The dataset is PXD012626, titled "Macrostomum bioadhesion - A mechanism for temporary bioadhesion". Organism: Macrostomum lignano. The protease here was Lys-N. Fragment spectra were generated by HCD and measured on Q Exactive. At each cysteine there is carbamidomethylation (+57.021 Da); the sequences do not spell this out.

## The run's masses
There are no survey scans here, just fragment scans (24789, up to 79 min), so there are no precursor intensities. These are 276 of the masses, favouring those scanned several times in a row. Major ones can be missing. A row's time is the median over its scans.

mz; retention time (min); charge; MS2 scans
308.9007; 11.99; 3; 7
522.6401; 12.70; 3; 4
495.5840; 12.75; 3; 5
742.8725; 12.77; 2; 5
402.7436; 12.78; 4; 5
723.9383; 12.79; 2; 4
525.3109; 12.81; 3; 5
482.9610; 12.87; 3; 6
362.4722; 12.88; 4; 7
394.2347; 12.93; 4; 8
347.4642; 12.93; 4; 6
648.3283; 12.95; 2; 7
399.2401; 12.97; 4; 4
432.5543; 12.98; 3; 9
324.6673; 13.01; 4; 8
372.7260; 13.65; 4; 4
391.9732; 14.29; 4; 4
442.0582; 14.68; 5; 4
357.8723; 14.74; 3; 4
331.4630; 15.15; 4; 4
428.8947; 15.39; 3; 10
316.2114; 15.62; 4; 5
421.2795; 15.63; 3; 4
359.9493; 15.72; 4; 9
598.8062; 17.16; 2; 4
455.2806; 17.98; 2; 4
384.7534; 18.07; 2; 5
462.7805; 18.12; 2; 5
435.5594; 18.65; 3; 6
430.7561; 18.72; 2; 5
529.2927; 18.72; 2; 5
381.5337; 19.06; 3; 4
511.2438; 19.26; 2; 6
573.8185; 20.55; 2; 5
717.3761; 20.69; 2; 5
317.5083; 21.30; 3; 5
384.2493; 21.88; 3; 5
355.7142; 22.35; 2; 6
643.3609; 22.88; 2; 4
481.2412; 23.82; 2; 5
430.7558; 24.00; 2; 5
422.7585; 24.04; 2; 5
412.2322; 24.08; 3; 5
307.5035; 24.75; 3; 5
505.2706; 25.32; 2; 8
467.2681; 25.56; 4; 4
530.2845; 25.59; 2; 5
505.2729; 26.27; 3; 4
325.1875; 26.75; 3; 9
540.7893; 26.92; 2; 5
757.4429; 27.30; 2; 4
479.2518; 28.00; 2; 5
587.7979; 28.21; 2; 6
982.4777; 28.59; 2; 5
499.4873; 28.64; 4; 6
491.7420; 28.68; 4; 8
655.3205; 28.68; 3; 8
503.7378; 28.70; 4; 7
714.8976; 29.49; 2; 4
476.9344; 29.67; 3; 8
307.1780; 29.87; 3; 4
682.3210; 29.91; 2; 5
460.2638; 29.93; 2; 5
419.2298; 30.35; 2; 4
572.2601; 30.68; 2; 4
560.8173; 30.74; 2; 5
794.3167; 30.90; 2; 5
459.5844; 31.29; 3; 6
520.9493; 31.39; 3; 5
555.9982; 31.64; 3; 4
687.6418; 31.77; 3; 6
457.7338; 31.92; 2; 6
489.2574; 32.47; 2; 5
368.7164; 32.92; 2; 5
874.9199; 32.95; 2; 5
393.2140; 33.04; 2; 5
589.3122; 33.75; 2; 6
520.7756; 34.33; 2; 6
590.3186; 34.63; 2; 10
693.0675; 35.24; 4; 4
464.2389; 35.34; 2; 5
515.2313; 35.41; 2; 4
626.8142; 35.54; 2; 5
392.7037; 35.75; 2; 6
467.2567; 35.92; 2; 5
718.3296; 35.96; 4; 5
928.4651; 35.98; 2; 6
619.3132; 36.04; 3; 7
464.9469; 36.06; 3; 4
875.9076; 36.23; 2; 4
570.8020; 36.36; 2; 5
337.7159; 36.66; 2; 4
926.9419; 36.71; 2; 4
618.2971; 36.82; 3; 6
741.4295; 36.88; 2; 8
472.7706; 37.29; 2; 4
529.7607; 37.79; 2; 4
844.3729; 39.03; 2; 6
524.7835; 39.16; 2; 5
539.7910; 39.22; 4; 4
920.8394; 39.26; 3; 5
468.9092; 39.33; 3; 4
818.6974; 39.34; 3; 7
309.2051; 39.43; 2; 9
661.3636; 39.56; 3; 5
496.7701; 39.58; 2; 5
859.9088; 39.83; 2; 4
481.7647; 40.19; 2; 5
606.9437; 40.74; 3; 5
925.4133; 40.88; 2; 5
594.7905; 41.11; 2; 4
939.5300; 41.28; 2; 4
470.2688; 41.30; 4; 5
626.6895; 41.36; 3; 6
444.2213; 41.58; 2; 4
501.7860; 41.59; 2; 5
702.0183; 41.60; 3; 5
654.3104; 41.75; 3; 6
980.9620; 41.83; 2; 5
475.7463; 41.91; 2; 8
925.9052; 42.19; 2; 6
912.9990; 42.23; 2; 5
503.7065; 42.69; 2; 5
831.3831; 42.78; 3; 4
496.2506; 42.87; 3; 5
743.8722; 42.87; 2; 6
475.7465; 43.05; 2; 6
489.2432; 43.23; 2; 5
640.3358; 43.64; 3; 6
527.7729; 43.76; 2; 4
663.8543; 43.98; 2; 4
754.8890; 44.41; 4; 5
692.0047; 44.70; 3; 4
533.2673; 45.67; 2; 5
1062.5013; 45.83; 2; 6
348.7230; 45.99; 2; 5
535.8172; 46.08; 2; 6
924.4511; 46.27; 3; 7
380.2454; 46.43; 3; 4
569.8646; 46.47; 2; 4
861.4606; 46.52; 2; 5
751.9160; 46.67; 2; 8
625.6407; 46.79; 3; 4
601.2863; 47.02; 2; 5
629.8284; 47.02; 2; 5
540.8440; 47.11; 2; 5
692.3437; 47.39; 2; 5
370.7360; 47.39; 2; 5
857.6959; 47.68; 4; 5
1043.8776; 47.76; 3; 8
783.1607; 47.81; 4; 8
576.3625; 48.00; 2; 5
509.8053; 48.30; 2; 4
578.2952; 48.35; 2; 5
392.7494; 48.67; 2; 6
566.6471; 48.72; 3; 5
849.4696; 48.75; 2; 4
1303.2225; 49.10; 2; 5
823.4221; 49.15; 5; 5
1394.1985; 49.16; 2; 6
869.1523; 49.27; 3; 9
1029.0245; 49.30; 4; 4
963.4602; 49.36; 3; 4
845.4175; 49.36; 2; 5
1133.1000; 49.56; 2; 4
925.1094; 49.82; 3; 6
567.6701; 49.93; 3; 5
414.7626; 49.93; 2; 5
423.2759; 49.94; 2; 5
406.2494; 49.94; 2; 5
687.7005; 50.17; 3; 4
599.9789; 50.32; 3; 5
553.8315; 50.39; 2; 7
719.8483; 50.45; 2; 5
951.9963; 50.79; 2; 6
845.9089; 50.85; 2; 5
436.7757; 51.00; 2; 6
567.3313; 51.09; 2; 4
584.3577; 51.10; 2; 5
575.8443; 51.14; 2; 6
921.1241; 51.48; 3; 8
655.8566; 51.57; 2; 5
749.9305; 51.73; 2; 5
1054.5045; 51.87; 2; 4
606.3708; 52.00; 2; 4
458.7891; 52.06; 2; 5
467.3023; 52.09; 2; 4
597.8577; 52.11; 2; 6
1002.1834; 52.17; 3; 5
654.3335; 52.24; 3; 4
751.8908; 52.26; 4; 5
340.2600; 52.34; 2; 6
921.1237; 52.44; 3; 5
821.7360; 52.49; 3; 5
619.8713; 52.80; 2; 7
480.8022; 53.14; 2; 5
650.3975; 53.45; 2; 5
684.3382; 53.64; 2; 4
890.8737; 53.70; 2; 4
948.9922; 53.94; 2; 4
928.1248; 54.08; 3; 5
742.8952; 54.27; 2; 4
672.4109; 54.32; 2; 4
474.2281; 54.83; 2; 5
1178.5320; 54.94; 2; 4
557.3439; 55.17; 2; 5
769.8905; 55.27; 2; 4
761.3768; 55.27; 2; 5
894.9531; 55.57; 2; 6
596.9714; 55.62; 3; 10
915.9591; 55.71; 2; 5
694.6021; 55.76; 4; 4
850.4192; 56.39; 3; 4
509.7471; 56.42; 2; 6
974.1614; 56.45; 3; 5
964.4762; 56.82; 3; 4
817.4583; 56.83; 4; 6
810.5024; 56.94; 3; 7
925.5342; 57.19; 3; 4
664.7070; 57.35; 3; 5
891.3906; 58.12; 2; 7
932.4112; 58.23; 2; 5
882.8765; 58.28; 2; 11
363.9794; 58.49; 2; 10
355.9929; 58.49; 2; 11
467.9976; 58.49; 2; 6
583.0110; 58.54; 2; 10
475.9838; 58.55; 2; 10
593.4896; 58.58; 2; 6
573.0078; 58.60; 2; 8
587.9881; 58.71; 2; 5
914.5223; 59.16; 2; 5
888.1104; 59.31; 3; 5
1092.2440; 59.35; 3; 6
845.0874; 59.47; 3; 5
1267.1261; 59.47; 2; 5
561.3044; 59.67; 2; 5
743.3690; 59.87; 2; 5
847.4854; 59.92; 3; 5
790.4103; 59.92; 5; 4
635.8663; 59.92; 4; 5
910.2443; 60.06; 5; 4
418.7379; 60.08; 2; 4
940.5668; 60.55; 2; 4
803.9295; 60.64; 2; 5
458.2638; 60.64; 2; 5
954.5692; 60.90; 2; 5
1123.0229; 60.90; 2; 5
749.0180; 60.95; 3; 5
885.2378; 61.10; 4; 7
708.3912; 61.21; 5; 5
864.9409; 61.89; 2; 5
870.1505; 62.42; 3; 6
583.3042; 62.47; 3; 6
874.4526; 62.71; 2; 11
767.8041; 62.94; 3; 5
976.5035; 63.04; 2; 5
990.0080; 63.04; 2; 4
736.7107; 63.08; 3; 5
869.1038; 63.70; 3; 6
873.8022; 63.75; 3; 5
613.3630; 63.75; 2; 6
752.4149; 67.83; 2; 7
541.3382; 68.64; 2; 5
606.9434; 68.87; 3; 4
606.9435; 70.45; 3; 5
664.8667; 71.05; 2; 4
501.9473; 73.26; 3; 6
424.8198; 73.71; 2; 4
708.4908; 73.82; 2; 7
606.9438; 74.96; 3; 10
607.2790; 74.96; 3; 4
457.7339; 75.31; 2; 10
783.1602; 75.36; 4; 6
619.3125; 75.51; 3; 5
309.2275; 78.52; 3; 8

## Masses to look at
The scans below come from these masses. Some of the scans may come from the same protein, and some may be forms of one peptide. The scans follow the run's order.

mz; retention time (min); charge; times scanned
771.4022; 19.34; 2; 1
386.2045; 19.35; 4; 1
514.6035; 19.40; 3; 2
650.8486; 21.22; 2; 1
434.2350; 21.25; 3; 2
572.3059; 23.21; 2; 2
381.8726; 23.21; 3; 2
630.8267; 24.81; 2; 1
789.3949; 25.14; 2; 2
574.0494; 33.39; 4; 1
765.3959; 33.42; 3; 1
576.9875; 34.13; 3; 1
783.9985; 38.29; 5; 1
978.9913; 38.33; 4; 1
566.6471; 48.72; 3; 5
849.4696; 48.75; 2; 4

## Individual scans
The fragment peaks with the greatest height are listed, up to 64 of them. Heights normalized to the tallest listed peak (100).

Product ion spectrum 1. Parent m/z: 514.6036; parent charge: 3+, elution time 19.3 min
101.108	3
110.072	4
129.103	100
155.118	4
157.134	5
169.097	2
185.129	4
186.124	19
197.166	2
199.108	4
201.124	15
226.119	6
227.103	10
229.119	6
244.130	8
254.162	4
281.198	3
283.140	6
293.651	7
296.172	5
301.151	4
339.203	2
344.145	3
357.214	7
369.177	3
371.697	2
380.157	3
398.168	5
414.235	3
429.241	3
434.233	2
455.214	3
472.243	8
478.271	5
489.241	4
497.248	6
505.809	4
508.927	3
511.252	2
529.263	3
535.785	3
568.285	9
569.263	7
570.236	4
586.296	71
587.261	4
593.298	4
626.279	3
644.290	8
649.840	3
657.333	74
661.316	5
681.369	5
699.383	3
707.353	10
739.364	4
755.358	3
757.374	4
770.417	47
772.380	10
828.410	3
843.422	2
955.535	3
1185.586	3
Shortlist: {"KDIDDGKIAPRQDA": "99%"}
Source protein: Tr-type G domain-containing protein (A0A1I8GCB3)
What each peak is:
- 101.11: a1
- 157.13: int. IA-CO
- 169.10: int. AP
- 185.13: int. IA
- 186.12: int. GK
- 201.12: int. DI-CO
- 226.12: b2-H2O
- 227.10: b2-NH3
- 229.12: int. DI
- 244.13: b2
- 254.16: int. PR
- 293.65: y5 2+
- 301.15: int. DGK
- 339.20: b3-H2O
- 344.15: int. DID
- 357.21: b3
- 414.24: int. DGKI
- 434.23: b8-H2O 2+
- 455.21: b4-NH3
- 472.24: b4
- 478.27: y9 2+
- 489.24: y4
- 497.25: int. PRQD
- 508.93: p-NH3 3+
- 535.79: y10 2+
- 568.29: y5-H2O
- 569.26: b5-H2O
- 570.24: b5-NH3
- 586.30: y5
- 593.30: y11 2+
- 626.28: b6-H2O
- 644.29: b6
- 649.84: y12 2+
- 657.33: y6
- 707.35: y13 2+
- 755.36: b7-NH3
- 770.42: y7
- 772.38: b7
- 955.54: y9
- 1185.59: y11

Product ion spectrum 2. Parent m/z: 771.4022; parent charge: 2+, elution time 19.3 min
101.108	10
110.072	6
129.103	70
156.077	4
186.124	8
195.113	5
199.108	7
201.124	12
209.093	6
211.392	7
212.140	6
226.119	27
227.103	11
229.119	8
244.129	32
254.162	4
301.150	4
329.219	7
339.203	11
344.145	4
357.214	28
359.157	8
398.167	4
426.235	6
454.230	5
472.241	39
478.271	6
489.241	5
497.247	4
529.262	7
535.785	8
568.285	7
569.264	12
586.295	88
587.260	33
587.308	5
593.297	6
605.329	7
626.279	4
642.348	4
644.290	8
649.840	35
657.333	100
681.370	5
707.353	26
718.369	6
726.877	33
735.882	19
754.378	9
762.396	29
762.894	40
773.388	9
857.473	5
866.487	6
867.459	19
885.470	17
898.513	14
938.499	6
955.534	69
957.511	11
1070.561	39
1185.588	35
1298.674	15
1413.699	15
The same neutral mass as scan 1, at another charge and at about the same time. Shared peaks include scan 1's y6, y9, y9 2+, y10 2+, y11, y11 2+, y12 2+ and y13 2+.
Shortlist: {"KDIDDGKIAPRQDA": "99%"}
Source protein: Tr-type G domain-containing protein (A0A1I8GCB3)
What each peak is:
- 101.11: a1
- 186.12: int. GK
- 201.12: int. DI-CO
- 226.12: b2-H2O
- 227.10: b2-NH3
- 229.12: int. DI
- 244.13: b2
- 254.16: int. PR
- 301.15: int. DGK
- 329.22: a3
- 339.20: b3-H2O
- 344.15: int. DID
- 357.21: b3
- 454.23: b4-H2O
- 472.24: b4
- 478.27: y9 2+
- 489.24: y4
- 497.25: int. PRQD
- 535.79: y10 2+
- 568.29: y5-H2O
- 586.30: y5
- 593.30: y11 2+
- 605.33: b11 2+
- 626.28: b6-H2O
- 644.29: b6
- 649.84: y12 2+
- 657.33: y6
- 707.35: y13 2+
- 718.37: b13-NH3 2+
- 726.88: b13 2+
- 754.38: b7-H2O
- 762.40: p-H2O 2+
- 762.89: p-NH3 2+
- 857.47: a8
- 867.46: b8-H2O
- 885.47: b8
- 898.51: y8
- 938.50: b9-H2O
- 955.53: y9
- 1070.56: y10
- 1185.59: y11
- 1298.67: y12
- 1413.70: y13

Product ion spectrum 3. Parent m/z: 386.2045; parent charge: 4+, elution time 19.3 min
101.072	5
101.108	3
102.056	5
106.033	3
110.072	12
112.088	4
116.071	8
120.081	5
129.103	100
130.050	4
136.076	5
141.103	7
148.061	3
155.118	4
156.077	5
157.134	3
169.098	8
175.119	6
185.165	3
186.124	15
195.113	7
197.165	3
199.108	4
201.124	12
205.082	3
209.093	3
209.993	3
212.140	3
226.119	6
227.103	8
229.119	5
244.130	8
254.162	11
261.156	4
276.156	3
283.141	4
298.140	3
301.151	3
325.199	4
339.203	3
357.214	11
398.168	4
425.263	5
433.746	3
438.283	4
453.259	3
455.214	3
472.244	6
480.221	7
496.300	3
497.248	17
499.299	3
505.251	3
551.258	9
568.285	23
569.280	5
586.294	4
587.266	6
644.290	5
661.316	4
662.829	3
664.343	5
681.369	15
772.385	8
The same neutral mass as scan 1, in a different charge state and at about the same time. The peaks in common include scan 1's b2, b3, b4, b6, b7 and y5.
Shortlist: {"KDIDDGKIAPRQDA": "99%"}
Source protein: Tr-type G domain-containing protein (A0A1I8GCB3)
What each peak is:
- 101.07: Q immonium
- 101.11: a1
- 112.09: R-NH3 immonium
- 205.08: y2
- 226.12: b2-H2O
- 227.10: b2-NH3
- 244.13: b2
- 301.15: int. DGK
- 325.20: int. APR
- 339.20: b3-H2O
- 357.21: b3
- 438.28: int. IAPR
- 453.26: int. APRQ
- 455.21: b4-NH3
- 472.24: b4
- 497.25: int. PRQD
- 568.29: y5-H2O
- 586.29: y5
- 587.27: b5
- 644.29: b6
- 772.39: b7

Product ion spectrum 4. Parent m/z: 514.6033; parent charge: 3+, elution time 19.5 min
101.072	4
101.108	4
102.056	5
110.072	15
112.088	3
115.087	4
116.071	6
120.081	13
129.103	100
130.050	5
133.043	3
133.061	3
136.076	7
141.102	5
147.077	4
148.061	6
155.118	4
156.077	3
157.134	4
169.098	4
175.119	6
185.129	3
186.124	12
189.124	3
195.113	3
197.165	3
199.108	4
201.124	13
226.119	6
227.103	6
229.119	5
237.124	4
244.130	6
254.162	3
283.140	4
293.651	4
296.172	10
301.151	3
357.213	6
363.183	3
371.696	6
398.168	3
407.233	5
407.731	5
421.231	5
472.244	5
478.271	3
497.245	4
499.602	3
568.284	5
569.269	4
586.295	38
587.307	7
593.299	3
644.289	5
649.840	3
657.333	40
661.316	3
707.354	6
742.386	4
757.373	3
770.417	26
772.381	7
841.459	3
Same neutral mass as scan 3, in a different charge state and at about the same time. Recurring here: that scan's b2, b3, b4, b6, b7 and y5.
Shortlist: {"KDIDDGKIAPRQDA": "99%"}
Source protein: Tr-type G domain-containing protein (A0A1I8GCB3)
What each peak is:
- 101.07: Q immonium
- 101.11: a1
- 112.09: R-NH3 immonium
- 226.12: b2-H2O
- 227.10: b2-NH3
- 244.13: b2
- 293.65: y5 2+
- 301.15: int. DGK
- 357.21: b3
- 472.24: b4
- 478.27: y9 2+
- 497.25: int. PRQD
- 568.28: y5-H2O
- 569.27: y5-NH3
- 586.30: y5
- 593.30: y11 2+
- 644.29: b6
- 649.84: y12 2+
- 657.33: y6
- 707.35: y13 2+
- 770.42: y7
- 772.38: b7

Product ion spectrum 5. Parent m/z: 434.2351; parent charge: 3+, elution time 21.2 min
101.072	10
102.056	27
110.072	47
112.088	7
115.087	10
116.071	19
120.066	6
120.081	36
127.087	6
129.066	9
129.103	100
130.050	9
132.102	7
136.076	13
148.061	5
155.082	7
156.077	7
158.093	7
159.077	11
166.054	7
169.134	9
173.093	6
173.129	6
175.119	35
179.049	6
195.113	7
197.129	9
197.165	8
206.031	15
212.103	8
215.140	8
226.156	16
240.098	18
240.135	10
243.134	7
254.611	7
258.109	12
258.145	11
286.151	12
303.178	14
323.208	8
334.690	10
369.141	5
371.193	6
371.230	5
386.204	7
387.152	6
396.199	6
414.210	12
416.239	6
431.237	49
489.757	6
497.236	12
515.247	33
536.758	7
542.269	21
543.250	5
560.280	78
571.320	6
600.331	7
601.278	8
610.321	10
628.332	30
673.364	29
Shortlist: {"KEQELLEQQR": "99%"}
Source protein: Uncharacterized protein (BOX15_Mlig007181g2, A0A267DVC1)
What each peak is:
- 101.07: Q immonium
- 102.06: E immonium
- 112.09: R-NH3 immonium
- 158.09: y1-NH3
- 175.12: y1
- 240.14: b2-H2O
- 258.15: b2
- 286.15: y2-NH3
- 303.18: y2
- 369.14: int. EQE-H2O
- 371.19: int. QEL
- 386.20: b3
- 387.15: int. EQE
- 414.21: y3-NH3
- 431.24: y3
- 497.24: b4-H2O
- 515.25: b4
- 542.27: y4-H2O
- 543.25: y4-NH3
- 560.28: y4
- 610.32: b5-H2O
- 628.33: b5
- 673.36: y5

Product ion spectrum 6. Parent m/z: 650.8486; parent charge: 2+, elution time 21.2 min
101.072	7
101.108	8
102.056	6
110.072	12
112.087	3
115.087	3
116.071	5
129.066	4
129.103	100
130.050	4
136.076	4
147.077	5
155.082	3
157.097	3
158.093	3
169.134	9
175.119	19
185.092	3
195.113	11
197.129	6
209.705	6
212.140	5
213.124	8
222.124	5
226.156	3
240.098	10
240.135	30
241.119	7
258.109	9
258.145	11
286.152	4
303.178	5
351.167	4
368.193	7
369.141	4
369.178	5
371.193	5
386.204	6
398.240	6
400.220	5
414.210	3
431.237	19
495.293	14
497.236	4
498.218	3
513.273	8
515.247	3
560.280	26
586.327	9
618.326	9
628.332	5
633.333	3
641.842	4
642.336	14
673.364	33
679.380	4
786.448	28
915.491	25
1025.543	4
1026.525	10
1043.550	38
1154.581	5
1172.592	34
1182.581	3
Same neutral mass as scan 5, at another charge and at about the same time. Shared peaks include that scan's b3, b4, b5, y1, y2, y3, y4 and y5.
Shortlist: {"KEQELLEQQR": "99%"}
Source protein: Uncharacterized protein (BOX15_Mlig007181g2, A0A267DVC1)
What each peak is:
- 101.07: Q immonium
- 101.11: a1
- 102.06: E immonium
- 112.09: R-NH3 immonium
- 158.09: y1-NH3
- 175.12: y1
- 240.10: int. EQ-H2O
- 240.14: b2-H2O
- 241.12: b2-NH3
- 258.11: int. EQ
- 258.15: b2
- 286.15: y2-NH3
- 303.18: y2
- 368.19: b3-H2O
- 369.18: b3-NH3
- 371.19: int. QEL
- 386.20: b3
- 414.21: y3-NH3
- 431.24: y3
- 497.24: b4-H2O
- 498.22: b4-NH3
- 513.27: y8-H2O 2+
- 515.25: b4
- 560.28: y4
- 628.33: b5
- 641.84: p-H2O 2+
- 642.34: p-NH3 2+
- 673.36: y5
- 786.45: y6
- 915.49: y7
- 1025.54: y8-H2O
- 1026.53: y8-NH3
- 1043.55: y8
- 1154.58: y9-H2O
- 1172.59: y9

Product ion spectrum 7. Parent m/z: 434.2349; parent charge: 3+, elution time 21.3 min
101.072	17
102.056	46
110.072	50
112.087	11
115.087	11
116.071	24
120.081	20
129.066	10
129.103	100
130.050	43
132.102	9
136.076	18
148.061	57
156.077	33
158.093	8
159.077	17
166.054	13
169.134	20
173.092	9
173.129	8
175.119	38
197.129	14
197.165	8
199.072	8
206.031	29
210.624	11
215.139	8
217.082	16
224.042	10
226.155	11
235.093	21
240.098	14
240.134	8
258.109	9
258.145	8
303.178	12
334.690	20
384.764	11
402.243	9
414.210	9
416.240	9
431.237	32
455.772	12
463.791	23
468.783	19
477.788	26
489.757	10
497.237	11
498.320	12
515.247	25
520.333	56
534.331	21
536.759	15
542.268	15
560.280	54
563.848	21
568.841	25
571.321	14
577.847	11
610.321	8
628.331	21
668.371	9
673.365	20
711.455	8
The same neutral mass as scan 6, at another charge and at about the same time. The peaks in common include that scan's b2, b4, b5, y1, y2, y3, y4 and y5.
Shortlist: {"KEQELLEQQR": "99%"}
Source protein: Uncharacterized protein (BOX15_Mlig007181g2, A0A267DVC1)
What each peak is:
- 101.07: Q immonium
- 102.06: E immonium
- 112.09: R-NH3 immonium
- 158.09: y1-NH3
- 175.12: y1
- 240.13: b2-H2O
- 258.15: b2
- 303.18: y2
- 414.21: y3-NH3
- 431.24: y3
- 497.24: b4-H2O
- 515.25: b4
- 542.27: y4-H2O
- 560.28: y4
- 610.32: b5-H2O
- 628.33: b5
- 673.37: y5

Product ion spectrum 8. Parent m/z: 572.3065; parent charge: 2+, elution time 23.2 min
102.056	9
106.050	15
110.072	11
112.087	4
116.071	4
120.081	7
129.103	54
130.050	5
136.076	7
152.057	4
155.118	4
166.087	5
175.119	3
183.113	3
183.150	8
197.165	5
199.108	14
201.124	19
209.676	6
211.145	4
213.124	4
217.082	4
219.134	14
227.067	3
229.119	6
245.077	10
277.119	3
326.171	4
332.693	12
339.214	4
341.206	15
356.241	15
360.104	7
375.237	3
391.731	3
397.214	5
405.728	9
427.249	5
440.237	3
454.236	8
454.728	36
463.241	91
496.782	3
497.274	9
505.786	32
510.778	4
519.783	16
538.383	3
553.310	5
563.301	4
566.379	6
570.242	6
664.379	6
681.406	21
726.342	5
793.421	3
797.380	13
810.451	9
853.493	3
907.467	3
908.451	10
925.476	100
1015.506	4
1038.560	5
Shortlist: {"KARPLDEDLS": "99%"}
Source protein: Tr-type G domain-containing protein (A0A1I8GCB3)
What each peak is:
- 102.06: E immonium
- 106.05: y1
- 112.09: R-NH3 immonium
- 183.11: b2-NH3
- 183.15: int. PL-CO
- 201.12: y2-H2O
- 211.15: int. PL
- 217.08: int. DE-CO
- 219.13: y2
- 227.07: int. DE-H2O
- 229.12: int. LD
- 245.08: int. DE
- 326.17: int. PLD
- 332.69: b6-NH3 2+
- 339.21: b3-NH3
- 341.21: b6 2+
- 356.24: b3
- 360.10: int. DED
- 397.21: b7-NH3 2+
- 405.73: b7 2+
- 454.24: b8-H2O 2+
- 454.73: b8-NH3 2+
- 463.24: b8 2+
- 510.78: b9-H2O 2+
- 519.78: b9 2+
- 538.38: a5
- 563.30: p-H2O 2+
- 566.38: b5
- 570.24: int. PLDED
- 664.38: b6-NH3
- 681.41: b6
- 793.42: b7-NH3
- 810.45: b7
- 907.47: b8-H2O
- 908.45: b8-NH3
- 925.48: b8
- 1015.51: y9
- 1038.56: b9

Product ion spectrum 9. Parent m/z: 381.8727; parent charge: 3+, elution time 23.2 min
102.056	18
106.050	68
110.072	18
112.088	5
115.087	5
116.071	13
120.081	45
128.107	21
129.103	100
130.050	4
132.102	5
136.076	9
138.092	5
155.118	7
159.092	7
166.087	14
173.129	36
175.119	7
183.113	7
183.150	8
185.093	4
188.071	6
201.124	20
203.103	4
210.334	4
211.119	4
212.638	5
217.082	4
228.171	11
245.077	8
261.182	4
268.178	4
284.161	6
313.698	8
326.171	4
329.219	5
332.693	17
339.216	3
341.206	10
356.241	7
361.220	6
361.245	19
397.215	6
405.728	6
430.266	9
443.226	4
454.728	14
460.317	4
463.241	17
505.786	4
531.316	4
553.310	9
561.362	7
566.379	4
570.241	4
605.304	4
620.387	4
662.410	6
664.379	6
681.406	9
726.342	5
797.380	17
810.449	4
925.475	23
The same neutral mass as scan 8, in a different charge state and at about the same time. Recurring here: scan 8's b5, b6, b6 2+, b7, b7 2+, b8, b8 2+ and y1.
Shortlist: {"KARPLDEDLS": "99%"}
Source protein: Tr-type G domain-containing protein (A0A1I8GCB3)
What each peak is:
- 102.06: E immonium
- 106.05: y1
- 112.09: R-NH3 immonium
- 183.11: b2-NH3
- 201.12: y2-H2O
- 326.17: int. PLD
- 332.69: b6-NH3 2+
- 339.22: b3-NH3
- 341.21: b6 2+
- 356.24: b3
- 397.22: b7-NH3 2+
- 405.73: b7 2+
- 454.73: b8-NH3 2+
- 463.24: b8 2+
- 566.38: b5
- 570.24: int. PLDED
- 664.38: b6-NH3
- 681.41: b6
- 810.45: b7
- 925.48: b8

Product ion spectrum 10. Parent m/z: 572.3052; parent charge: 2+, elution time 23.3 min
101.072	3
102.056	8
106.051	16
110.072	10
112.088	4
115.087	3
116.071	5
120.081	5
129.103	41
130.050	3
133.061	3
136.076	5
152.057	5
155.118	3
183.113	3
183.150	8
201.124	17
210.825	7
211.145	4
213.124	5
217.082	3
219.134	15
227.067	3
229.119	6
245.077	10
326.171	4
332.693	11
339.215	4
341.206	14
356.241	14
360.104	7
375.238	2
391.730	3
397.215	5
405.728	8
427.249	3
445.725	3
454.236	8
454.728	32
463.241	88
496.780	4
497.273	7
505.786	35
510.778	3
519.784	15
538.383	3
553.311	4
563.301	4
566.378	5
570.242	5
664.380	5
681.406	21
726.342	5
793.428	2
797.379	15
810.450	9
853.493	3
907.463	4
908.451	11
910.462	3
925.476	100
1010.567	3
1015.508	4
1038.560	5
Same neutral mass as scan 9, at another charge and at about the same time. The peaks in common include scan 9's b5, b6, b6 2+, b7, b7 2+, b8, b8 2+ and y1.
Shortlist: {"KARPLDEDLS": "99%"}
Source protein: Tr-type G domain-containing protein (A0A1I8GCB3)
What each peak is:
- 102.06: E immonium
- 106.05: y1
- 112.09: R-NH3 immonium
- 183.11: b2-NH3
- 183.15: int. PL-CO
- 201.12: y2-H2O
- 211.15: int. PL
- 217.08: int. DE-CO
- 219.13: y2
- 227.07: int. DE-H2O
- 229.12: int. LD
- 245.08: int. DE
- 326.17: int. PLD
- 332.69: b6-NH3 2+
- 339.22: b3-NH3
- 341.21: b6 2+
- 356.24: b3
- 360.10: int. DED
- 397.22: b7-NH3 2+
- 405.73: b7 2+
- 454.24: b8-H2O 2+
- 454.73: b8-NH3 2+
- 463.24: b8 2+
- 510.78: b9-H2O 2+
- 519.78: b9 2+
- 538.38: a5
- 563.30: p-H2O 2+
- 566.38: b5
- 570.24: int. PLDED
- 664.38: b6-NH3
- 681.41: b6
- 793.43: b7-NH3
- 810.45: b7
- 907.46: b8-H2O
- 908.45: b8-NH3
- 925.48: b8
- 1010.57: a9
- 1015.51: y9
- 1038.56: b9

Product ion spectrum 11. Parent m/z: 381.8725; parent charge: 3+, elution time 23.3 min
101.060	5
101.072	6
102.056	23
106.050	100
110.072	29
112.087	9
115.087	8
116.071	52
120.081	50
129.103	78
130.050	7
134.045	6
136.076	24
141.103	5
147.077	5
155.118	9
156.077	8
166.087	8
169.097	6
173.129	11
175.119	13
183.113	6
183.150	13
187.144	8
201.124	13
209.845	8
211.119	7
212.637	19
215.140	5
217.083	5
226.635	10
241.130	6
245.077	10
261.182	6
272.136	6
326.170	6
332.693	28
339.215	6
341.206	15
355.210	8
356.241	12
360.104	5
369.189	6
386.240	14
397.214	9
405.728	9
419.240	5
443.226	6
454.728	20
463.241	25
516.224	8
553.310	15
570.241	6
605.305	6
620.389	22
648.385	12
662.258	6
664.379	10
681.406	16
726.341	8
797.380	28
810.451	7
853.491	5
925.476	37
Same neutral mass as scan 10, in a different charge state and at about the same time. The peaks in common include that scan's b3, b6, b6 2+, b7, b7 2+, b8, b8 2+ and y1.
Shortlist: {"KARPLDEDLS": "99%"}
Source protein: Tr-type G domain-containing protein (A0A1I8GCB3)
What each peak is:
- 102.06: E immonium
- 106.05: y1
- 112.09: R-NH3 immonium
- 183.11: b2-NH3
- 201.12: y2-H2O
- 326.17: int. PLD
- 332.69: b6-NH3 2+
- 339.22: b3-NH3
- 341.21: b6 2+
- 356.24: b3
- 360.10: int. DED
- 397.21: b7-NH3 2+
- 405.73: b7 2+
- 454.73: b8-NH3 2+
- 463.24: b8 2+
- 570.24: int. PLDED
- 664.38: b6-NH3
- 681.41: b6
- 810.45: b7
- 925.48: b8

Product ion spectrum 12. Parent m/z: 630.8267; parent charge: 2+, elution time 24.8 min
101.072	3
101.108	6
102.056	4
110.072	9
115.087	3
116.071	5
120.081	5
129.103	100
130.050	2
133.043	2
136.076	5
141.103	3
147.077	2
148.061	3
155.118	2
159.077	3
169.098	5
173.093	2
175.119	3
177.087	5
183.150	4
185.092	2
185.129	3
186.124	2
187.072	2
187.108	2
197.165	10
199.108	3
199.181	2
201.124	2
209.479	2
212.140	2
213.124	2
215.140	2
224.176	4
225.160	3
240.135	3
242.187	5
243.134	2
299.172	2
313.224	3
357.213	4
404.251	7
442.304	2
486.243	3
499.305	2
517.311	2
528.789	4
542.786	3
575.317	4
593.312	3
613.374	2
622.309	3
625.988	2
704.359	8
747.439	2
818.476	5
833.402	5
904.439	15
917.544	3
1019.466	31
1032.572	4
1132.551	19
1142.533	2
Shortlist: {"KLDAEERELTG": "99%"}
Source protein: Tr-type G domain-containing protein (A0A1I8GCB3)
What each peak is:
- 101.11: a1
- 102.06: E immonium
- 159.08: y2-H2O
- 177.09: y2
- 224.18: b2-H2O
- 225.16: b2-NH3
- 242.19: b2
- 357.21: b3
- 486.24: b8 2+
- 542.79: b9 2+
- 575.32: y5
- 593.31: b10 2+
- 622.31: p-NH3 2+
- 704.36: y6
- 833.40: y7
- 904.44: y8
- 1019.47: y9
- 1132.55: y10

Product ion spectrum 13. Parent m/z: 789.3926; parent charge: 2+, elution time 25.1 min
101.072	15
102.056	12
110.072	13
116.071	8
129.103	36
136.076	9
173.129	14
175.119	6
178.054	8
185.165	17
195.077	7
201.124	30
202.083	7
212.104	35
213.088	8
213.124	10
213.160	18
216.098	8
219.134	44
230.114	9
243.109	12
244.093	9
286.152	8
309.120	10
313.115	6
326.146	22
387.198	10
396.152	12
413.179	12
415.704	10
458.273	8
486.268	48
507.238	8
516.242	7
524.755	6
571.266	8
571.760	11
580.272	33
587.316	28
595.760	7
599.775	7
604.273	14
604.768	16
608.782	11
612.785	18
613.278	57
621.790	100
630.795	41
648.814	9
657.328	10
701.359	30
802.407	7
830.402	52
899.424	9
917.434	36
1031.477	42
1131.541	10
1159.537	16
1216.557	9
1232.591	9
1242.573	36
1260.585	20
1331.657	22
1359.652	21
Shortlist: {"RETVTNESNQTVLS": "99%"}
Source protein: Tr-type G domain-containing protein (A0A1I8GCB3)
What each peak is:
- 101.07: Q immonium
- 102.06: E immonium
- 185.17: int. VL-CO
- 201.12: y2-H2O
- 202.08: int. SN
- 212.10: int. QT-H2O
- 213.16: int. VL
- 216.10: int. TN
- 219.13: y2
- 230.11: int. QT
- 243.11: int. NQ
- 244.09: int. NE
- 286.15: b2
- 387.20: b3
- 415.70: b7 2+
- 458.27: a4
- 486.27: b4
- 507.24: b9-H2O 2+
- 516.24: b9 2+
- 571.27: b10-H2O 2+
- 571.76: b10-NH3 2+
- 580.27: b10 2+
- 587.32: b5
- 621.79: b11-H2O 2+
- 630.80: b11 2+
- 701.36: b6
- 802.41: a7
- 830.40: b7
- 899.42: b8-H2O
- 917.43: b8
- 1031.48: b9
- 1131.54: a10
- 1159.54: b10
- 1232.59: a11
- 1242.57: b11-H2O
- 1260.59: b11
- 1331.66: a12
- 1359.65: b12

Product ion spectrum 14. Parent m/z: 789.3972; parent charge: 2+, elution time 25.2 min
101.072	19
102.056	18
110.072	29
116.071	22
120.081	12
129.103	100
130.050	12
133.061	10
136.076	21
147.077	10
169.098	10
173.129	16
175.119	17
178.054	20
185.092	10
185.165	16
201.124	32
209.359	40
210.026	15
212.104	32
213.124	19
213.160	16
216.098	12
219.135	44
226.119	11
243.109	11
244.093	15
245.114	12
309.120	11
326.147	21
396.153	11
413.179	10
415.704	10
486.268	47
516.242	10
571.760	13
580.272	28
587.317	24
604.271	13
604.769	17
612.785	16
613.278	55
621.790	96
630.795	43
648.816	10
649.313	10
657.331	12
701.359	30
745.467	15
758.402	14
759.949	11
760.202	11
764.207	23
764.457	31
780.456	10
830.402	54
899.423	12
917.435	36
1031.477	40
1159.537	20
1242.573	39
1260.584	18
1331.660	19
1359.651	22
Same precursor as scan 13 and at about the same time. Recurring here: scan 13's b9, b9 2+, b10, b10 2+, b11, b11 2+, b12 and y2.
Shortlist: {"RETVTNESNQTVLS": "99%"}
Source protein: Tr-type G domain-containing protein (A0A1I8GCB3)
What each peak is:
- 101.07: Q immonium
- 102.06: E immonium
- 185.17: int. VL-CO
- 201.12: y2-H2O
- 213.16: int. VL
- 216.10: int. TN
- 219.14: y2
- 243.11: int. NQ
- 244.09: int. NE
- 415.70: b7 2+
- 486.27: b4
- 516.24: b9 2+
- 571.76: b10-NH3 2+
- 580.27: b10 2+
- 587.32: b5
- 621.79: b11-H2O 2+
- 630.80: b11 2+
- 701.36: b6
- 830.40: b7
- 899.42: b8-H2O
- 917.44: b8
- 1031.48: b9
- 1159.54: b10
- 1242.57: b11-H2O
- 1260.58: b11
- 1331.66: a12
- 1359.65: b12

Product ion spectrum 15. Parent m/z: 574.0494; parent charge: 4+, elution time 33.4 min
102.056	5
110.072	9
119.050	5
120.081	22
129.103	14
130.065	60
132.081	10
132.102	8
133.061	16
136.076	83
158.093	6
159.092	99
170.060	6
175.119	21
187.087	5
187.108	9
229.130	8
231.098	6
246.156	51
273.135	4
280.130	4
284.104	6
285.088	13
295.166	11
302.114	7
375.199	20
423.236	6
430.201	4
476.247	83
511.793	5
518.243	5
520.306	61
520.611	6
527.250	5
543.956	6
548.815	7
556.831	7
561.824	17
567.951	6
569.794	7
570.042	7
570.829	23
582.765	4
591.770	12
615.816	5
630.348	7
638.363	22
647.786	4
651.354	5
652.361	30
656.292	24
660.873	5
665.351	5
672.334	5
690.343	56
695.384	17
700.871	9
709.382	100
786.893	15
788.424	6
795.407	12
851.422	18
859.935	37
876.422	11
Shortlist: {"KERGRILADTYNWDVTEAR": "99%"}
Source protein: Tr-type G domain-containing protein (A0A1I8GCB3)
What each peak is:
- 102.06: E immonium
- 136.08: Y immonium
- 158.09: y1-NH3
- 159.09: W immonium
- 175.12: y1
- 229.13: y2-NH3
- 231.10: int. TE
- 246.16: y2
- 302.11: int. WD
- 375.20: y3
- 430.20: y7-NH3 2+
- 476.25: y4
- 511.79: b9-NH3 2+
- 520.31: b9 2+
- 561.82: b10-H2O 2+
- 569.79: p-NH3 4+
- 570.04: p-NH3 4+ 13C
- 570.83: b10 2+
- 652.36: b11 2+
- 672.33: y6-H2O
- 690.34: y6
- 700.87: b12-NH3 2+
- 709.38: b12 2+
- 851.42: b14-NH3 2+
- 859.94: b14 2+
- 876.42: y7

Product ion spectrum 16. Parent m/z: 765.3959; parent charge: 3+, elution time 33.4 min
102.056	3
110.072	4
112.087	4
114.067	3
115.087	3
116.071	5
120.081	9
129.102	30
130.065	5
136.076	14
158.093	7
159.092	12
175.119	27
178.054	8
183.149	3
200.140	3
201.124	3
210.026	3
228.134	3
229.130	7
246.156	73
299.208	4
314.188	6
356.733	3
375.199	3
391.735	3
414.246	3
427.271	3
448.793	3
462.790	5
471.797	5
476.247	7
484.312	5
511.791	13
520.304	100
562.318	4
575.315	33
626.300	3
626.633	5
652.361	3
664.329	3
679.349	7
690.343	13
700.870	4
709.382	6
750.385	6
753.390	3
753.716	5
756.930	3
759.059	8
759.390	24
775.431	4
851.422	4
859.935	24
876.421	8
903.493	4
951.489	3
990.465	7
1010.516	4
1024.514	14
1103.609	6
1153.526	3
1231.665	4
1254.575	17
Shortlist: {"KERGRILADTYNWDVTEAR via the M+1 peak": "99%"}
Source protein: Tr-type G domain-containing protein (A0A1I8GCB3)
What each peak is:
- 102.06: E immonium
- 112.09: R-NH3 immonium
- 136.08: Y immonium
- 158.09: y1-NH3
- 159.09: W immonium
- 175.12: y1
- 201.12: int. VT
- 229.13: y2-NH3
- 246.16: y2
- 314.19: b5 2+
- 375.20: y3
- 414.25: b3
- 427.27: b7 2+
- 462.79: b8 2+
- 476.25: y4
- 511.79: b9-NH3 2+
- 520.30: b9 2+
- 562.32: b10-NH3 2+
- 575.32: y5
- 652.36: b11 2+
- 679.35: y17 3+
- 690.34: y6
- 700.87: b12-NH3 2+
- 709.38: b12 2+
- 759.06: p-H2O 3+
- 759.39: p-NH3 3+
- 851.42: b14-NH3 2+
- 859.94: b14 2+
- 876.42: y7
- 990.47: y8
- 1024.51: b17 2+
- 1153.53: y9
- 1254.58: y10

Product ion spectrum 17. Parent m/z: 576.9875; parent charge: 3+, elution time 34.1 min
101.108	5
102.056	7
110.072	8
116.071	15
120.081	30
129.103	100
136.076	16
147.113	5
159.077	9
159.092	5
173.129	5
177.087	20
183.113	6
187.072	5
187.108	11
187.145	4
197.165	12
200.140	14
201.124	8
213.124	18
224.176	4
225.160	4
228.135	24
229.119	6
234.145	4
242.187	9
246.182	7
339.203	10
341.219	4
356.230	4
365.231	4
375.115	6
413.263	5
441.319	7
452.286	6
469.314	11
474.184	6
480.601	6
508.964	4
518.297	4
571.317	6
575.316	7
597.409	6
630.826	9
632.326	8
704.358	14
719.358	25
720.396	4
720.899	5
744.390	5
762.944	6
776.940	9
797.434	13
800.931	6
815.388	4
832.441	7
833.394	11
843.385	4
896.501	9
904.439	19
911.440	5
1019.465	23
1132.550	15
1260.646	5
Compared with scan 12, the neutral mass is about 468.30 Da heavier. Shared peaks include that scan's b2, y2, y5, y6, y7, y8, y9 and y10. Shifted by that mass, divided by the ion's charge: scan 12's b8 2+ to 720.40 (b12 2+ here), b9 2+ to 776.94 (b13 2+ here).
Shortlist: {"KLNIKLDAEERELTG": "99%"}
Source protein: Tr-type G domain-containing protein (A0A1I8GCB3)
What each peak is:
- 101.11: a1
- 102.06: E immonium
- 159.08: y2-H2O
- 177.09: y2
- 224.18: b2-H2O
- 225.16: b2-NH3
- 242.19: b2
- 339.20: b3-NH3
- 341.22: int. LNI
- 356.23: b3
- 413.26: b7 2+
- 441.32: a4
- 452.29: b4-NH3
- 469.31: b4
- 571.32: p-NH3 3+
- 575.32: y5
- 597.41: b5
- 630.83: y11 2+
- 704.36: y6
- 720.40: b12 2+
- 720.90: b12 2+ 13C
- 744.39: y13 2+
- 776.94: b13 2+
- 800.93: y14 2+
- 815.39: y7-H2O
- 833.39: y7
- 904.44: y8
- 1019.47: y9
- 1132.55: y10
- 1260.65: y11
Probable second peptide in the scan: KHVVFGEVISGDDVVK (3+), giving y1 147.11, y2 246.18, b3 365.23, y6 632.33, y7 719.36, b7 797.43, y8 832.44, b8 896.50

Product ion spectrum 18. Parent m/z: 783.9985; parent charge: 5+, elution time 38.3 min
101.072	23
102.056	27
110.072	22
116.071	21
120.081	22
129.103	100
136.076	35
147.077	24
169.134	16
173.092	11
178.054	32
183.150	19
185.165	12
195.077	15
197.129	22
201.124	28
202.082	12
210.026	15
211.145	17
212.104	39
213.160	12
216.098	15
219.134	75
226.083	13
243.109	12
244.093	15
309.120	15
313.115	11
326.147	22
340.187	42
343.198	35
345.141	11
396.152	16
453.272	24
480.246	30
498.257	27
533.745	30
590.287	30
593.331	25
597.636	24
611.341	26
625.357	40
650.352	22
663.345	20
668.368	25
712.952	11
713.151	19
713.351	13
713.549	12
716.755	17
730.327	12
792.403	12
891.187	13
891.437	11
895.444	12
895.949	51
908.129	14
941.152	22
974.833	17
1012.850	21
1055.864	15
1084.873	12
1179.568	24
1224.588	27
Shortlist: {"KDLEEDHAQIPIKTGDPVVSYRETVTNESNQTVLS via the M+3 peak": "85%"}
Source protein: Tr-type G domain-containing protein (A0A1I8GCB3)
What each peak is:
- 101.07: Q immonium
- 102.06: E immonium
- 110.07: H immonium
- 136.08: Y immonium
- 201.12: y2-H2O
- 219.13: y2
- 340.19: b3-NH3
- 345.14: int. TNE
- 533.75: b9 2+
- 590.29: b10 2+
- 597.64: b16 3+
- 730.33: b6
- 895.95: b16 2+
- 908.13: b24 3+
- 941.15: b25 3+
- 974.83: b26 3+
- 1012.85: b27 3+
- 1055.86: b28 3+
- 1084.87: b29 3+
- 1179.57: b10

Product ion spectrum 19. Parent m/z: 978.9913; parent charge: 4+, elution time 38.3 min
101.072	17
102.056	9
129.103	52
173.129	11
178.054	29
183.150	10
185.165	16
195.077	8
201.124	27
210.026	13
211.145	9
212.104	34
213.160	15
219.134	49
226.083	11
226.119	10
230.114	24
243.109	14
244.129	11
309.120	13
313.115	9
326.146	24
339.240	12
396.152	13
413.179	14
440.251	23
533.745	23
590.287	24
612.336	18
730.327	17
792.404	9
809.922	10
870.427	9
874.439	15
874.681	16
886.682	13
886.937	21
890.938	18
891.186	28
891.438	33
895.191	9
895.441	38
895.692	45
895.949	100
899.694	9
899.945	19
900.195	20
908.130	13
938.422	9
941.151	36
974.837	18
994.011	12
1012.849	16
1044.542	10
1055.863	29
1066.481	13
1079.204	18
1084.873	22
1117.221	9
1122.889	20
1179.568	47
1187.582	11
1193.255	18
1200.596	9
Shortlist: {"KDLEEDHAQIPIKTGDPVVSYRETVTNESNQTVLS": "99%"}
Source protein: Tr-type G domain-containing protein (A0A1I8GCB3)
What each peak is:
- 101.07: Q immonium
- 102.06: E immonium
- 183.15: int. IP-CO
- 185.17: int. VL-CO
- 201.12: y2-H2O
- 211.15: int. IP
- 212.10: int. QT-H2O
- 213.16: int. VL
- 219.13: y2
- 226.12: b2-H2O
- 230.11: int. QT
- 243.11: int. NQ
- 244.13: b2
- 339.24: int. PIK
- 533.75: b9 2+
- 590.29: b10 2+
- 612.34: int. PIKTGD
- 730.33: b6
- 809.92: b14 2+
- 874.44: b23 3+
- 895.95: b16 2+
- 908.13: b24 3+
- 938.42: b8
- 941.15: b25 3+
- 974.84: b26 3+
- 994.01: b18 2+
- 1012.85: b27 3+
- 1055.86: b28 3+
- 1066.48: b9
- 1084.87: b29 3+
- 1122.89: b30 3+
- 1179.57: b10

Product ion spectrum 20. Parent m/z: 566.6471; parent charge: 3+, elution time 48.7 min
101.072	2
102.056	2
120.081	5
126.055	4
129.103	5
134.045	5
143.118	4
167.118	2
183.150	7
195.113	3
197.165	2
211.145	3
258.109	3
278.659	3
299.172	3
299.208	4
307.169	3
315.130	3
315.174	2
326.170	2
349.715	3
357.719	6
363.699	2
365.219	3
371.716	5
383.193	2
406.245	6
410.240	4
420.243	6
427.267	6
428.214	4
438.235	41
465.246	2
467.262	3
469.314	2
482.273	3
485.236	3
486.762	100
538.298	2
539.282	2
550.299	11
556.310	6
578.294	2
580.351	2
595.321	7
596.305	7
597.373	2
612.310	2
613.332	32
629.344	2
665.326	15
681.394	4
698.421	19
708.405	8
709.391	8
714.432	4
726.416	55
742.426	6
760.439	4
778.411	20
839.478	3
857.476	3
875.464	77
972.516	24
Shortlist: {"KGLQEGIPPLDRFLD": "99%"}
Source protein: Tr-type G domain-containing protein (A0A1I8GCB3)
What each peak is:
- 101.07: Q immonium
- 102.06: E immonium
- 120.08: F immonium
- 134.05: y1
- 167.12: int. PP-CO
- 183.15: int. IP-CO
- 195.11: int. PP
- 211.15: int. IP
- 258.11: int. QE
- 278.66: b5 2+
- 299.17: int. GLQ
- 299.21: b3
- 307.17: b6 2+
- 315.13: int. QEG
- 326.17: int. PLD
- 365.22: int. GIPP
- 410.24: b4-NH3
- 427.27: b4
- 428.21: int. GLQE
- 438.24: y7 2+
- 482.27: int. PLDR
- 486.76: y8 2+
- 538.30: b5-H2O
- 539.28: b5-NH3
- 550.30: y4
- 556.31: b5
- 595.32: b6-H2O
- 596.31: b6-NH3
- 613.33: b6
- 629.34: int. PLDRF
- 665.33: y5
- 698.42: a7
- 708.41: b7-H2O
- 709.39: b7-NH3
- 726.42: b7
- 742.43: int. PLDRFL
- 778.41: y6
- 875.46: y7
- 972.52: y8

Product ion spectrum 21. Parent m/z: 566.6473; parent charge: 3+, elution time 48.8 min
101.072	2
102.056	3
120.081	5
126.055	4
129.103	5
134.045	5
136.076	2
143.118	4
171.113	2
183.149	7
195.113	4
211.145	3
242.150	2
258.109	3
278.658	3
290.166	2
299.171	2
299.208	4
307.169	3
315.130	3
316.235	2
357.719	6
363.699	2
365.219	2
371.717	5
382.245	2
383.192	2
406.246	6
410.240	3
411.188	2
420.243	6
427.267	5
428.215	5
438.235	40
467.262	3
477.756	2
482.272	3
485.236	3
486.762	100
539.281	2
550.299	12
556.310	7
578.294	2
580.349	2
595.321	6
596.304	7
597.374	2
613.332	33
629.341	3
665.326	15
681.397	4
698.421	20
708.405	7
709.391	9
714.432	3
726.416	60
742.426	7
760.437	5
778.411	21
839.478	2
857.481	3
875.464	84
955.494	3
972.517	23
Same precursor as scan 20 and at about the same time. Recurring here: that scan's y1, y4, y5, y6, y7, y7 2+, y8 and y8 2+.
Shortlist: {"KGLQEGIPPLDRFLD": "99%"}
Source protein: Tr-type G domain-containing protein (A0A1I8GCB3)
What each peak is:
- 101.07: Q immonium
- 102.06: E immonium
- 120.08: F immonium
- 134.05: y1
- 143.12: int. GL-CO
- 171.11: int. GL
- 183.15: int. IP-CO
- 195.11: int. PP
- 211.15: int. IP
- 242.15: int. LQ
- 258.11: int. QE
- 278.66: b5 2+
- 299.17: int. GLQ
- 299.21: b3
- 307.17: b6 2+
- 315.13: int. QEG
- 365.22: int. GIPP
- 410.24: b4-NH3
- 427.27: b4
- 428.22: int. GLQE
- 438.24: y7 2+
- 477.76: y8-H2O 2+
- 482.27: int. PLDR
- 486.76: y8 2+
- 539.28: b5-NH3
- 550.30: y4
- 556.31: b5
- 595.32: b6-H2O
- 596.30: b6-NH3
- 613.33: b6
- 629.34: int. PLDRF
- 665.33: y5
- 698.42: a7
- 708.41: b7-H2O
- 709.39: b7-NH3
- 726.42: b7
- 742.43: int. PLDRFL
- 778.41: y6
- 875.46: y7
- 955.49: y8-NH3
- 972.52: y8

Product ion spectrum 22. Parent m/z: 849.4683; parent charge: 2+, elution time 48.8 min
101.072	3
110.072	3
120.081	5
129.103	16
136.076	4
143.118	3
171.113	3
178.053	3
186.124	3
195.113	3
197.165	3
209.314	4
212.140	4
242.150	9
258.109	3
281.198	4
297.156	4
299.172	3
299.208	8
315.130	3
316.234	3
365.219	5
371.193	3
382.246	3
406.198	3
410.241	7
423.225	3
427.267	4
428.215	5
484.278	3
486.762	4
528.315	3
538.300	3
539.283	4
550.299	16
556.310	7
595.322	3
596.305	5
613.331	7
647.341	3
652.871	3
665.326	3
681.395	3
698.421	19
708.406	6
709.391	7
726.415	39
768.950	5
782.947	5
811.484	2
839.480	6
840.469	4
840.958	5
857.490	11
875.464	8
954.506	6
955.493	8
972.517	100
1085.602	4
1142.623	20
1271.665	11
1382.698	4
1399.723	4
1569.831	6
The same neutral mass as scan 21, at another charge and at about the same time. Recurring here: scan 21's b5, b6, b7, y4, y5, y7, y8 and y8 2+.
Shortlist: {"KGLQEGIPPLDRFLD": "99%"}
Source protein: Tr-type G domain-containing protein (A0A1I8GCB3)
What each peak is:
- 101.07: Q immonium
- 120.08: F immonium
- 143.12: int. GL-CO
- 171.11: int. GL
- 186.12: b2
- 195.11: int. PP
- 242.15: int. LQ
- 258.11: int. QE
- 281.20: b3-H2O
- 299.17: int. GLQ
- 299.21: b3
- 315.13: int. QEG
- 365.22: int. GIPP
- 371.19: int. LQE
- 410.24: b4-NH3
- 423.23: int. PPLD
- 427.27: b4
- 428.22: int. GLQE
- 486.76: y8 2+
- 528.32: a5
- 538.30: b5-H2O
- 539.28: b5-NH3
- 550.30: y4
- 556.31: b5
- 595.32: b6-H2O
- 596.31: b6-NH3
- 613.33: b6
- 652.87: b12 2+
- 665.33: y5
- 698.42: a7
- 708.41: b7-H2O
- 709.39: b7-NH3
- 726.42: b7
- 782.95: b14 2+
- 840.47: p-H2O 2+
- 840.96: p-NH3 2+
- 875.46: y7
- 954.51: y8-H2O
- 955.49: y8-NH3
- 972.52: y8
- 1085.60: y9
- 1142.62: y10
- 1271.67: y11
- 1382.70: y12-NH3
- 1399.72: y12
- 1569.83: y14

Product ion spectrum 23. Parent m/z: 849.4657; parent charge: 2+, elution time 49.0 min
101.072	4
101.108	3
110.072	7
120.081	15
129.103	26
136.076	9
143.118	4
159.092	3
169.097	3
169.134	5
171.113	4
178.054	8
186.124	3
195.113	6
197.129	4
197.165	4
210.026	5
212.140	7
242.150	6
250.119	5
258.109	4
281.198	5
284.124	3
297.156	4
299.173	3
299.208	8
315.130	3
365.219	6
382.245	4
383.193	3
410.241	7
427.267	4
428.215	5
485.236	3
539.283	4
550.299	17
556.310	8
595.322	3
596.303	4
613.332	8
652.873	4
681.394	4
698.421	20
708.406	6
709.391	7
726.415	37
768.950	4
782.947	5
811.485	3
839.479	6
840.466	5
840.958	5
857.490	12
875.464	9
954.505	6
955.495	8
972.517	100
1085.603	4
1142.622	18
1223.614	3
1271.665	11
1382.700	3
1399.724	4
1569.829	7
Same neutral mass as scan 20, at another charge and at about the same time. The peaks in common include that scan's b3, b4, b5, b6, b7, y4, y7 and y8.
Shortlist: {"KGLQEGIPPLDRFLD": "99%"}
Source protein: Tr-type G domain-containing protein (A0A1I8GCB3)
What each peak is:
- 101.07: Q immonium
- 101.11: a1
- 120.08: F immonium
- 143.12: int. GL-CO
- 169.10: b2-NH3
- 171.11: int. GL
- 186.12: b2
- 195.11: int. PP
- 242.15: int. LQ
- 258.11: int. QE
- 281.20: b3-H2O
- 299.17: int. GLQ
- 299.21: b3
- 315.13: int. QEG
- 365.22: int. GIPP
- 410.24: b4-NH3
- 427.27: b4
- 428.22: int. GLQE
- 539.28: b5-NH3
- 550.30: y4
- 556.31: b5
- 595.32: b6-H2O
- 596.30: b6-NH3
- 613.33: b6
- 652.87: b12 2+
- 698.42: a7
- 708.41: b7-H2O
- 709.39: b7-NH3
- 726.42: b7
- 782.95: b14 2+
- 840.47: p-H2O 2+
- 840.96: p-NH3 2+
- 875.46: y7
- 954.51: y8-H2O
- 955.50: y8-NH3
- 972.52: y8
- 1085.60: y9
- 1142.62: y10
- 1271.67: y11
- 1382.70: y12-NH3
- 1399.72: y12
- 1569.83: y14

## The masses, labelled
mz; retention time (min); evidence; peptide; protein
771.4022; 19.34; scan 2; KDIDDGKIAPRQDA; Tr-type G domain-containing protein (A0A1I8GCB3)
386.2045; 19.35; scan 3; KDIDDGKIAPRQDA; Tr-type G domain-containing protein (A0A1I8GCB3)
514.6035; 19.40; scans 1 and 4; KDIDDGKIAPRQDA; Tr-type G domain-containing protein (A0A1I8GCB3)
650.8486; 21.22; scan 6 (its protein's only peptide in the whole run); KEQELLEQQR; Uncharacterized protein (A0A267DVC1) (rests on one peptide)
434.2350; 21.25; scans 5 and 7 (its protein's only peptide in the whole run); KEQELLEQQR; Uncharacterized protein (A0A267DVC1) (rests on one peptide)
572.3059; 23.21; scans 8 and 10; KARPLDEDLS; Tr-type G domain-containing protein (A0A1I8GCB3)
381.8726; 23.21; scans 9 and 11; KARPLDEDLS; Tr-type G domain-containing protein (A0A1I8GCB3)
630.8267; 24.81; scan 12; KLDAEERELTG; Tr-type G domain-containing protein (A0A1I8GCB3)
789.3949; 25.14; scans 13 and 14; RETVTNESNQTVLS; Tr-type G domain-containing protein (A0A1I8GCB3)
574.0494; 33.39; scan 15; KERGRILADTYNWDVTEAR; Tr-type G domain-containing protein (A0A1I8GCB3)
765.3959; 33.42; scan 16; KERGRILADTYNWDVTEAR via the M+1 peak; Tr-type G domain-containing protein (A0A1I8GCB3)
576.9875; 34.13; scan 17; KLNIKLDAEERELTG; Tr-type G domain-containing protein (A0A1I8GCB3)
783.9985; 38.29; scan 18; KDLEEDHAQIPIKTGDPVVSYRETVTNESNQTVLS via the M+3 peak; Tr-type G domain-containing protein (A0A1I8GCB3)
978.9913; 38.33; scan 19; KDLEEDHAQIPIKTGDPVVSYRETVTNESNQTVLS; Tr-type G domain-containing protein (A0A1I8GCB3)
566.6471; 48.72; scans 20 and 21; KGLQEGIPPLDRFLD; Tr-type G domain-containing protein (A0A1I8GCB3)
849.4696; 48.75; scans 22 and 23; KGLQEGIPPLDRFLD; Tr-type G domain-containing protein (A0A1I8GCB3)

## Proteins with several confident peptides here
- Scans 1, 2, 3, 4, 8, 9, 10, 11, 12, 13, 14, 15, 16, 17, 18, 19, 20, 21, 22 and 23: 8 peptides of Tr-type G domain-containing protein (A0A1I8GCB3). These scans cover residues 310-324, 550-584, 596-638 and 833-847 of its 849 residues.